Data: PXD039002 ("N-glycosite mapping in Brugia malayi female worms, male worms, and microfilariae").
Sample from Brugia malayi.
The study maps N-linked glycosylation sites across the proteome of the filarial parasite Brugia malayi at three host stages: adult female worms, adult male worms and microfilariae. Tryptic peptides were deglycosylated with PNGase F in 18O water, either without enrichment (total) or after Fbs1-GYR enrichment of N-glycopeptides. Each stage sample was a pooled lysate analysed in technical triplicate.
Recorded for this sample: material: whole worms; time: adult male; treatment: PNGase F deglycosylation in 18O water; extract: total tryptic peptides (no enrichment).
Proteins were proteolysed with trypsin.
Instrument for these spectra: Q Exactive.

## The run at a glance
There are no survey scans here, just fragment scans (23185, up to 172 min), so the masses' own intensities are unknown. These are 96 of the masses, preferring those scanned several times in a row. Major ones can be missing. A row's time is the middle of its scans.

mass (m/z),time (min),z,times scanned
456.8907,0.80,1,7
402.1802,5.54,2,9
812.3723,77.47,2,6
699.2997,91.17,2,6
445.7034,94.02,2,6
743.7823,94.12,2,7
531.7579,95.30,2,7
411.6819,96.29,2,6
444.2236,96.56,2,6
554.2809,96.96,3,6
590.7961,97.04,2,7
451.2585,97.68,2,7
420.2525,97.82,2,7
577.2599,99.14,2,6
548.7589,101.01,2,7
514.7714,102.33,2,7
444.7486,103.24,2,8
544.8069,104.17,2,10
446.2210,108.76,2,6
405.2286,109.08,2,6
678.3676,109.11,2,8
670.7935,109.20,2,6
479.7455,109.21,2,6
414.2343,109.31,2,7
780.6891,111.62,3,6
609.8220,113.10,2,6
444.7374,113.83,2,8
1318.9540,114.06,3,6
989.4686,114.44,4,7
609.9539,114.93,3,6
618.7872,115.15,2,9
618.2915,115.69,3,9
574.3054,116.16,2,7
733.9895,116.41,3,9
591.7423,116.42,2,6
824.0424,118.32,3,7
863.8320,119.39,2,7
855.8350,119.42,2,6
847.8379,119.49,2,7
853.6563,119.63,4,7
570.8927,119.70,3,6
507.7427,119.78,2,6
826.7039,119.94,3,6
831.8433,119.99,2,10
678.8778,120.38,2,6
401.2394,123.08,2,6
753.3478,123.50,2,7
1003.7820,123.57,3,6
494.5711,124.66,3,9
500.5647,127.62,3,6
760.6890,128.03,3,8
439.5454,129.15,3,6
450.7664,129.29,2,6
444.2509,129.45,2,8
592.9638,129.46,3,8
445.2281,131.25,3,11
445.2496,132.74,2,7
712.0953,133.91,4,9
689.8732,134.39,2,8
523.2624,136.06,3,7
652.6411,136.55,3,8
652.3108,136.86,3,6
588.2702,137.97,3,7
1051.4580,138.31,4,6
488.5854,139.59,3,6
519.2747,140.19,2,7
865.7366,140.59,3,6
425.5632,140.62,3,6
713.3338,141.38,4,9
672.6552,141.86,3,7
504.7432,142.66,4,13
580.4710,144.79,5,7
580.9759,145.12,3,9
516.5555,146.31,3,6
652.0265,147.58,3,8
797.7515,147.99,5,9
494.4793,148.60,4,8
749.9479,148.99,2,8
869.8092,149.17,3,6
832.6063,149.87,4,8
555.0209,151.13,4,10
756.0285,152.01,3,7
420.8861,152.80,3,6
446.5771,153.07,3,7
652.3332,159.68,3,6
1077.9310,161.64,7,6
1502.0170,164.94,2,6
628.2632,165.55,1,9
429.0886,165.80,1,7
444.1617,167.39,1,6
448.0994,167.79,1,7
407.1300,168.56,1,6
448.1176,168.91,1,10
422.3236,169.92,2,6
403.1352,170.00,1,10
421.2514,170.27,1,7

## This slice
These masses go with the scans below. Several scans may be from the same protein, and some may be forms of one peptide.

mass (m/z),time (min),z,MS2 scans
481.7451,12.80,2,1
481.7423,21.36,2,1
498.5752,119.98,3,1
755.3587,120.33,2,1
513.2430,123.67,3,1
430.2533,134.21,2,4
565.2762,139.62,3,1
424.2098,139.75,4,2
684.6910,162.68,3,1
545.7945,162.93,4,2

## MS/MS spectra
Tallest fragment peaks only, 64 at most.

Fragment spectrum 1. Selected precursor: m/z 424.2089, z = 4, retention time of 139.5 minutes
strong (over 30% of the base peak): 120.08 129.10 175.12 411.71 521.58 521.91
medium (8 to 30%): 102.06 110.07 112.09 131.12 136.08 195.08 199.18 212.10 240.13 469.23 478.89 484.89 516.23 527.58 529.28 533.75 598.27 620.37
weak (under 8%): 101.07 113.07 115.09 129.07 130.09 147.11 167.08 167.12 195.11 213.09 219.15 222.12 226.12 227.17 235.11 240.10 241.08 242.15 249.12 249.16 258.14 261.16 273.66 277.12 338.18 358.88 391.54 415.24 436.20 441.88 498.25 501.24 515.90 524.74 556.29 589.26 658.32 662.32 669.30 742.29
Interpreted peaks:
mz,ion
175.12,y1+
273.66,y4++
338.18,y5++
411.71,y6++
469.23,y7++
533.75,y8++
598.27,y9++
662.32,y10++
441.88,y10+++
484.89,y11+++
527.58,y12+++
242.15,b2+
415.24,y3-NH3+
529.28,y4-NH3+
658.32,y5-NH3+
524.74,y8-H2O++
589.26,y9-H2O++
501.24,internal ENTR
101.07,Q immonium
102.06,E immonium
112.09,R-NH3 immonium
120.08,F immonium
Possible identities:
1. IQEKEEDFENTRR	confident
Protein: Myosin heavy chain B (MHC B), putative (Bm3307, A0A4E9FJB5)

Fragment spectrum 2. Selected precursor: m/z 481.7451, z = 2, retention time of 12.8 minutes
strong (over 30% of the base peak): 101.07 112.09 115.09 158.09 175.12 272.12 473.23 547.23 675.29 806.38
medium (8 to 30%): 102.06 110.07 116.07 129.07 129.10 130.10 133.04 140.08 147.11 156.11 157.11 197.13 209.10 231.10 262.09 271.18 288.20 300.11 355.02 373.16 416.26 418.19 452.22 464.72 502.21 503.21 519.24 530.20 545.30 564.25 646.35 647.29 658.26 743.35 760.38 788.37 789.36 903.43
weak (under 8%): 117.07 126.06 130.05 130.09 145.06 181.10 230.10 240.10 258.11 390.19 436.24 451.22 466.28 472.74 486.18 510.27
Interpreted peaks:
mz,ion
175.12,y1+
288.20,y2+
416.26,y3+
545.30,y4+
646.35,y5+
806.38,y6+
418.19,b3+
547.23,b4+
675.29,b5+
788.37,b6+
157.11,y1-H2O+
158.09,y1-NH3+
271.18,y2-NH3+
789.36,y6-NH3+
300.11,b2-NH3+
530.20,b4-NH3+
658.26,b5-NH3+
390.19,a3+
519.24,a4+
647.29,a5+
760.38,a6+
472.74,prec-H2O++
473.23,prec-NH3++
231.10,internal TE
240.10,internal EQ-H2O
258.11,internal EQ
262.09,internal C[Carbamidomethyl]T
101.07,Q immonium
102.06,E immonium
112.09,R-NH3 immonium
133.04,C(cam) immonium
Possible identities:
1. RC[Carbamidomethyl]TEQIR	confident
Protein: Myosin heavy chain B (MHC B), putative (Bm3307, A0A4E9FJB5)

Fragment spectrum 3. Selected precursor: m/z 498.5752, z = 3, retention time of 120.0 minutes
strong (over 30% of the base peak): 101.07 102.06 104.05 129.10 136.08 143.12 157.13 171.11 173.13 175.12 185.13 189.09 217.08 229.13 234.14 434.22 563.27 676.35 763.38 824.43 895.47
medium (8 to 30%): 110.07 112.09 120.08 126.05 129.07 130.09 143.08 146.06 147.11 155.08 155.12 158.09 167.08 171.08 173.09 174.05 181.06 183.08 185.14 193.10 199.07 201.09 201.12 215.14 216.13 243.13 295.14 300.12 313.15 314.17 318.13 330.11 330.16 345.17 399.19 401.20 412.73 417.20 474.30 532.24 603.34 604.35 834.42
Interpreted peaks:
mz,ion
147.11,y1+
234.14,y2+
434.22,y4+
563.27,y5+
676.35,y6+
763.38,y7+
834.42,y8+
185.13,b2+
314.17,b3+
401.20,b4+
532.24,b5+
129.10,y1-H2O+
130.09,y1-NH3+
216.13,y2-H2O+
345.17,y3-H2O+
173.09,y3-H2O++
417.20,y4-NH3+
330.16,y6-NH3++
157.13,a2+
101.07,Q immonium
102.06,E immonium
104.05,M immonium
Possible identities:
1. ALESMQASLEAESK	confident
Protein: Myosin heavy chain B (MHC B), putative (Bm3307, A0A4E9FJB5)

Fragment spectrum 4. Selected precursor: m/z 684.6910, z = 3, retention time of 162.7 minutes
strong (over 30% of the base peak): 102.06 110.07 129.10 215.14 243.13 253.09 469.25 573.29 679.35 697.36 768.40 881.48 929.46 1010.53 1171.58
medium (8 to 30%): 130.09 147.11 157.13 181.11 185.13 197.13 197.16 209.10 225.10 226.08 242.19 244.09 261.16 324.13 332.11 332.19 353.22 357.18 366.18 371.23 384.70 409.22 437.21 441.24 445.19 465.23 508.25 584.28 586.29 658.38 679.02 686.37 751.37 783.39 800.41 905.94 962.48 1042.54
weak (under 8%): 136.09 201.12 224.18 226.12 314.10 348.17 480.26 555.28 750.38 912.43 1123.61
Interpreted peaks:
mz,ion
147.11,y1+
261.16,y2+
332.19,y3+
469.25,y4+
584.28,y5+
697.36,y6+
768.40,y7+
384.70,y7++
881.48,y8+
441.24,y8++
1010.53,y9+
1123.61,y10+
905.94,y16++
962.48,y17++
242.19,b2+
371.23,b3+
573.29,b5+
686.37,b6+
800.41,b7+
929.46,b8+
465.23,b8++
1042.54,b9+
1171.58,b10+
586.29,b10++
129.10,y1-H2O+
130.09,y1-NH3+
679.35,y6-H2O+
750.38,y7-H2O+
751.37,y7-NH3+
224.18,b2-H2O+
353.22,b3-H2O+
555.28,b5-H2O+
783.39,b7-NH3+
912.43,b8-NH3+
658.38,a6+
679.02,prec-NH3+++
157.13,internal IA-CO
181.11,internal HA-CO
185.13,internal IA
209.10,internal HA
215.14,internal LE-CO
225.10,internal DH-CO
226.08,internal NE-H2O
243.13,internal LE
244.09,internal NE
253.09,internal DH
314.10,internal ESD-H2O
324.13,internal DHA
332.11,internal ESD
357.18,internal INE
366.18,internal LDH
437.21,internal ALDH
445.19,internal LESD
102.06,E immonium
110.07,H immonium
Possible identities:
1. KLESDINELEIALDHANK	confident
Protein: Myosin heavy chain B (MHC B), putative (Bm3307, A0A4E9FJB5)

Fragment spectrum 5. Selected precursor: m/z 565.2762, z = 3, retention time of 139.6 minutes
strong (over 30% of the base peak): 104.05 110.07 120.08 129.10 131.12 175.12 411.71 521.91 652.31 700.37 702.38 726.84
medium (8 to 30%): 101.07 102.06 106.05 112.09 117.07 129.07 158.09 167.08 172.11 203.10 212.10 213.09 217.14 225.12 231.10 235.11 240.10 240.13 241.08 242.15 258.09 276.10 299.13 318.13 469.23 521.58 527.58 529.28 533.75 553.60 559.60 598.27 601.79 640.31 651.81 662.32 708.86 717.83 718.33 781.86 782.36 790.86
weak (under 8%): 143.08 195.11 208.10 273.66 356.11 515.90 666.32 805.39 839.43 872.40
The same neutral mass as scan 1, in a different charge state and at about the same time. The peaks in common include that scan's y1+, y4++, y6++, y7++, y8++, y9++, y10++ and y12+++.
Interpreted peaks:
mz,ion
175.12,y1+
273.66,y4++
411.71,y6++
469.23,y7++
533.75,y8++
598.27,y9++
662.32,y10++
726.84,y11++
790.86,y12++
527.58,y12+++
242.15,b2+
872.40,b7+
158.09,y1-NH3+
529.28,y4-NH3+
805.39,y6-NH3+
717.83,y11-H2O++
781.86,y12-H2O++
782.36,y12-NH3++
225.12,b2-NH3+
559.60,prec-NH3+++
101.07,Q immonium
102.06,E immonium
112.09,R-NH3 immonium
120.08,F immonium
718.33,y11-H2O++ isotope
Possible identities:
1. IQEKEEDFENTRR	confident
Protein: Myosin heavy chain B (MHC B), putative (Bm3307, A0A4E9FJB5)

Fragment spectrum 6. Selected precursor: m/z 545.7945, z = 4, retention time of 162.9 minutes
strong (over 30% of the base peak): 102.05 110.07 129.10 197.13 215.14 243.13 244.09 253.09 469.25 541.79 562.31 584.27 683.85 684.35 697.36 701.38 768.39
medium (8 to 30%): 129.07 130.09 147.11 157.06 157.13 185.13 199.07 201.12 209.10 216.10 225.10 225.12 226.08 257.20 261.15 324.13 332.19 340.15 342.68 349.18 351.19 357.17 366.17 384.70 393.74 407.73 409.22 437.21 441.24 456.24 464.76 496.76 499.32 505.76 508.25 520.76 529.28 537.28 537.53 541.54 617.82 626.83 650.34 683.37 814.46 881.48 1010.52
Against scan 4, this peptide measures about 128.10 Da heavier. Recurring here: scan 4's y4+, y5+, y6+, y7+, y7++, y8+, y8++ and y9+. Shifted by that mass, divided by the ion's charge: scan 4's b3+ to 499.32 (b4+ here), b5+ to 701.38 (b6+ here), b6+ to 814.46 (b7+ here), b8++ to 529.28 (b9++ here), b10++ to 650.34 (b11++ here).
Interpreted peaks:
mz,ion
147.11,y1+
261.15,y2+
332.19,y3+
469.25,y4+
584.27,y5+
697.36,y6+
349.18,y6++
768.39,y7+
384.70,y7++
881.48,y8+
441.24,y8++
1010.52,y9+
505.76,y9++
562.31,y10++
626.83,y11++
683.85,y12++
257.20,b2+
129.10,b2++
499.32,b4+
701.38,b6+
351.19,b6++
814.46,b7+
407.73,b7++
464.76,b8++
529.28,b9++
650.34,b11++
130.09,y1-NH3+
496.76,y9-H2O++
617.82,y11-H2O++
683.37,b6-H2O+
684.35,b6-NH3+
342.68,b6-NH3++
520.76,b9-NH3++
541.54,prec-NH3++++
157.13,internal IA-CO
185.13,internal IA
209.10,internal HA
215.14,internal LE-CO
216.10,internal NE-CO
225.10,internal DH-CO
225.12,internal LE-H2O
226.08,internal NE-H2O
243.13,internal LE
244.09,internal NE
253.09,internal DH
324.13,internal DHA
357.17,internal INE
366.17,internal LDH
437.21,internal ALDH
102.05,E immonium
110.07,H immonium
541.79,prec-NH3++++ isotope
Possible identities:
1. KKLESDINELEIALDHANK	confident
Protein: Myosin heavy chain B (MHC B), putative (Bm3307, A0A4E9FJB5)

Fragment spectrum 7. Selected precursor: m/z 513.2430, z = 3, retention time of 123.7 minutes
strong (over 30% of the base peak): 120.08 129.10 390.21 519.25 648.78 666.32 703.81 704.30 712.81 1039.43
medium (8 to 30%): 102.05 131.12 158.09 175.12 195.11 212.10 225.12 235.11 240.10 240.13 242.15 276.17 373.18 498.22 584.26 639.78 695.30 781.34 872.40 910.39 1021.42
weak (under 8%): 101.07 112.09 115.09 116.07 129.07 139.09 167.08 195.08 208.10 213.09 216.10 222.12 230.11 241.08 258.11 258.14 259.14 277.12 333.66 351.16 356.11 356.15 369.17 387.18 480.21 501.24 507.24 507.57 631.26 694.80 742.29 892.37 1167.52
Relative to scan 1, this peptide measures about 156.10 Da lighter. Shared peaks include that scan's b2+ and y1+. Moved by the same mass, divided by the ion's charge: scan 1's y6++ to 333.66 (y5++ here), y10++ to 584.26 (y9++ here).
Interpreted peaks:
mz,ion
175.12,y1+
276.17,y2+
390.21,y3+
519.25,y4+
666.32,y5+
333.66,y5++
781.34,y6+
910.39,y7+
1039.43,y8+
1167.52,y9+
584.26,y9++
648.78,y10++
712.81,y11++
242.15,b2+
872.40,b7+
158.09,y1-NH3+
259.14,y2-NH3+
373.18,y3-NH3+
501.24,y4-H2O+
892.37,y7-H2O+
1021.42,y8-H2O+
639.78,y10-H2O++
703.81,y11-H2O++
704.30,y11-NH3++
225.12,b2-NH3+
507.24,prec-H2O+++
507.57,prec-NH3+++
216.10,internal NT
230.11,internal QE-CO
240.10,internal QE-H2O
240.13,internal EK-H2O
258.11,internal QE
258.14,internal EK
277.12,internal FE
369.17,internal EKE-H2O
387.18,internal EKE
101.07,Q immonium
102.05,E immonium
112.09,R-NH3 immonium
120.08,F immonium
Possible identities:
1. IQEKEEDFENTR	confident
Protein: Myosin heavy chain B (MHC B), putative (Bm3307, A0A4E9FJB5)

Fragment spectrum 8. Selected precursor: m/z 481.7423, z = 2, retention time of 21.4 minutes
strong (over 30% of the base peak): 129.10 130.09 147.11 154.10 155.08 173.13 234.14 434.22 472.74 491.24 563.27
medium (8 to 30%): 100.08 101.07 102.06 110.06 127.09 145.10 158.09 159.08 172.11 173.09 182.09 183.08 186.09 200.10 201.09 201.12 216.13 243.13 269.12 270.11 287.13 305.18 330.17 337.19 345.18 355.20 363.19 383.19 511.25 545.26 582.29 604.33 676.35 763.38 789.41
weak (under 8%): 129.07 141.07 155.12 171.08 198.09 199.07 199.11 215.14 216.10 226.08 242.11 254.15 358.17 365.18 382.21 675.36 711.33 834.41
Against scan 3, this peptide measures about 531.23 Da lighter. Recurring here: that scan's y1+, y2+, y4+, y5+, y6+, y7+ and y8+.
Interpreted peaks:
mz,ion
147.11,y1+
234.14,y2+
363.19,y3+
434.22,y4+
563.27,y5+
676.35,y6+
763.38,y7+
834.41,y8+
200.10,b2+
287.13,b3+
129.10,y1-H2O+
130.09,y1-NH3+
216.13,y2-H2O+
345.18,y3-H2O+
545.26,y5-H2O+
330.17,y6-NH3++
182.09,b2-H2O+
183.08,b2-NH3+
269.12,b3-H2O+
270.11,b3-NH3+
382.21,b4-H2O+
383.19,b4-NH3+
511.25,b5-H2O+
582.29,b6-H2O+
711.33,b7-H2O+
101.07,a1+
172.11,a2+
472.74,prec-H2O++
141.07,internal AS-H2O
159.08,internal AS
173.09,internal EA-CO
173.13,internal SL-CO
201.09,internal EA
201.12,internal SL
215.14,internal LE-CO
243.13,internal LE
102.06,E immonium
Possible identities:
1. QASLEAESK	confident
Protein: Myosin heavy chain B (MHC B), putative (Bm3307, A0A4E9FJB5)

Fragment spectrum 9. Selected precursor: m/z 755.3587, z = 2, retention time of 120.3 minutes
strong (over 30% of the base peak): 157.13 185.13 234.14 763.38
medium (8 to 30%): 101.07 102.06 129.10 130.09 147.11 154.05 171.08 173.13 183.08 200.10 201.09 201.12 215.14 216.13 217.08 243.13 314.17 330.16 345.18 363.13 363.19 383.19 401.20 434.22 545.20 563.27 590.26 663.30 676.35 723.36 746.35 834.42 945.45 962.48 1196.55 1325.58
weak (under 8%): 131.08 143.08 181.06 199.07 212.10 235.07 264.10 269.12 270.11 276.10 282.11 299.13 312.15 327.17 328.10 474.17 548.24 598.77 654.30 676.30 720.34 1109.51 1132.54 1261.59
Compared with scan 3, the neutral mass is about 16.00 Da heavier. The peaks in common include that scan's b4+, y1+, y2+, y4+, y5+, y6+, y7+ and y8+. Shifted by that mass: that scan's b5+ to 548.24.
Interpreted peaks:
mz,ion
147.11,y1+
234.14,y2+
363.19,y3+
434.22,y4+
563.27,y5+
676.35,y6+
763.38,y7+
834.42,y8+
962.48,y9+
1109.51,y10+
1196.55,y11+
598.77,y11++
1325.58,y12+
663.30,y12++
185.13,b2+
314.17,b3+
401.20,b4+
548.24,b5+
676.30,b6+
129.10,y1-H2O+
130.09,y1-NH3+
216.13,y2-H2O+
345.18,y3-H2O+
945.45,y9-NH3+
590.26,y11-NH3++
1261.59,y12-CH4SO+
654.30,y12-H2O++
383.19,b4-H2O+
157.13,a2+
723.36,prec-CH4SO++
746.35,prec-H2O++
173.13,internal SL-CO
183.08,internal EA-H2O
199.07,internal ES-H2O
200.10,internal QA
201.09,internal EA
201.12,internal SL
215.14,internal LE-CO
217.08,internal ES
235.07,internal SM[Oxidation]
243.13,internal LE
276.10,internal M[Oxidation]Q
312.15,internal LES-H2O
330.16,internal LES
363.13,internal SM[Oxidation]Q
101.07,Q immonium
102.06,E immonium
Possible identities:
1. ALESM[Oxidation]QASLEAESK	confident
Protein: Myosin heavy chain B (MHC B), putative (Bm3307, A0A4E9FJB5)

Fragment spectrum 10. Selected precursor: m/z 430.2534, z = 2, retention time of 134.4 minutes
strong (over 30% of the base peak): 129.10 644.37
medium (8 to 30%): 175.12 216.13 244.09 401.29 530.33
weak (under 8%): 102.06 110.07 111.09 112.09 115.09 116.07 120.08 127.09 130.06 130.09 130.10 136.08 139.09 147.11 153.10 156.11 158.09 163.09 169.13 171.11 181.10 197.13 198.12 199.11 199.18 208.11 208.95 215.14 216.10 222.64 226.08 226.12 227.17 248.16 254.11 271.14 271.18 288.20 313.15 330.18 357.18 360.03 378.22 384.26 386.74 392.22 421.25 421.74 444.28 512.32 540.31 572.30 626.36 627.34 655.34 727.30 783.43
Interpreted peaks:
mz,ion
175.12,y1+
288.20,y2+
401.29,y3+
530.33,y4+
644.37,y5+
386.74,y6++
216.13,b2+
330.18,b3+
572.30,b5+
158.09,y1-NH3+
271.18,y2-NH3+
384.26,y3-NH3+
512.32,y4-H2O+
626.36,y5-H2O+
627.34,y5-NH3+
378.22,y6-NH3++
198.12,b2-H2O+
199.11,b2-NH3+
313.15,b3-NH3+
421.25,prec-H2O++
421.74,prec-NH3++
199.18,internal LL-CO
216.10,internal NE-CO
226.08,internal NE-H2O
227.17,internal LL
244.09,internal NE
357.18,internal NEL
102.06,E immonium
112.09,R-NH3 immonium
Possible identities:
1. SKNELLR	confident
Protein: Myosin heavy chain B (MHC B), putative (Bm3307, A0A4E9FJB5)

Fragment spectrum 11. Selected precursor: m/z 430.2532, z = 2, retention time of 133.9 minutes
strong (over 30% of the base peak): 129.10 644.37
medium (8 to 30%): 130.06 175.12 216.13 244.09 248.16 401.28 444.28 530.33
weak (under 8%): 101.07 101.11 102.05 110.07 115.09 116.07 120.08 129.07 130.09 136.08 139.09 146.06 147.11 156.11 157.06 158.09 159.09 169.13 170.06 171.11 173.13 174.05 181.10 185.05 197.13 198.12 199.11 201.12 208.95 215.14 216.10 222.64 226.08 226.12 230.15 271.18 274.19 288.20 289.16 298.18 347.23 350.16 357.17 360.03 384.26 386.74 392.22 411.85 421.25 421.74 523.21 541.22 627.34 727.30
Same precursor as scan 10. Shared peaks include that scan's b2+, y1+, y2+, y3+, y4+, y5+ and y6++.
Interpreted peaks:
mz,ion
175.12,y1+
288.20,y2+
401.28,y3+
530.33,y4+
644.37,y5+
386.74,y6++
216.13,b2+
158.09,y1-NH3+
271.18,y2-NH3+
384.26,y3-NH3+
627.34,y5-NH3+
198.12,b2-H2O+
199.11,b2-NH3+
421.25,prec-H2O++
421.74,prec-NH3++
357.17,internal NEL
101.11,K immonium
102.05,E immonium
Possible identities:
1. SKNELLR	confident
Protein: Myosin heavy chain B (MHC B), putative (Bm3307, A0A4E9FJB5)

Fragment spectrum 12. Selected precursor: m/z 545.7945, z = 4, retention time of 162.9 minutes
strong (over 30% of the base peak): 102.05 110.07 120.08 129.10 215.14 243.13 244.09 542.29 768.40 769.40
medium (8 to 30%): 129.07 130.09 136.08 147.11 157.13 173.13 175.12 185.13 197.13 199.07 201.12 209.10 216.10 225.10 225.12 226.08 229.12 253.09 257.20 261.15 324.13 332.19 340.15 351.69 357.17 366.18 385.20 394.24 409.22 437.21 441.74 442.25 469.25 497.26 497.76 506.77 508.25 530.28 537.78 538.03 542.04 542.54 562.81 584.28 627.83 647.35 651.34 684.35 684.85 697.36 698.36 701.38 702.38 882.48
The same precursor as scan 6 and at about the same time. Recurring here: scan 6's b6+, y1+, y2+, y3+, y4+, y5+, y6+ and y7+.
Interpreted peaks:
mz,ion
147.11,y1+
261.15,y2+
332.19,y3+
469.25,y4+
584.28,y5+
697.36,y6+
768.40,y7+
257.20,b2+
129.10,b2++
701.38,b6+
130.09,y1-NH3+
684.35,b6-NH3+
698.36,b12-NH3++
324.13,internal DHA
357.17,internal INE
366.18,internal LDH
437.21,internal ALDH
102.05,E immonium
110.07,H immonium
Possible identities:
1. KKLESDINELEIALDHANK	confident
Protein: Myosin heavy chain B (MHC B), putative (Bm3307, A0A4E9FJB5)

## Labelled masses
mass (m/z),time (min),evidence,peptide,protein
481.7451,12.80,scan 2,RC[Carbamidomethyl]TEQIR,"Myosin heavy chain B (MHC B), putative (A0A4E9FJB5)"
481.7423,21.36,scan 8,QASLEAESK,"Myosin heavy chain B (MHC B), putative (A0A4E9FJB5)"
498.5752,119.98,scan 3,ALESMQASLEAESK,"Myosin heavy chain B (MHC B), putative (A0A4E9FJB5)"
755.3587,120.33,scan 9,ALESM[Oxidation]QASLEAESK,"Myosin heavy chain B (MHC B), putative (A0A4E9FJB5)"
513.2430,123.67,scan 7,IQEKEEDFENTR,"Myosin heavy chain B (MHC B), putative (A0A4E9FJB5)"
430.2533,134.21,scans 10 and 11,SKNELLR,"Myosin heavy chain B (MHC B), putative (A0A4E9FJB5)"
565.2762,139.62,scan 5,IQEKEEDFENTRR,"Myosin heavy chain B (MHC B), putative (A0A4E9FJB5)"
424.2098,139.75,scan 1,IQEKEEDFENTRR,"Myosin heavy chain B (MHC B), putative (A0A4E9FJB5)"
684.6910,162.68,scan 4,KLESDINELEIALDHANK,"Myosin heavy chain B (MHC B), putative (A0A4E9FJB5)"
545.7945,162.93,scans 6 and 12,KKLESDINELEIALDHANK,"Myosin heavy chain B (MHC B), putative (A0A4E9FJB5)"

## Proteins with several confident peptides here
- Scans 1, 2, 3, 4, 5, 6, 7, 8, 9, 10, 11 and 12: 8 peptides of Myosin heavy chain B (MHC B), putative (Bm3307, A0A4E9FJB5). These scans cover residues 1590-1602, 1607-1627, 1630-1648 and 1659-1665 of its 1970 residues.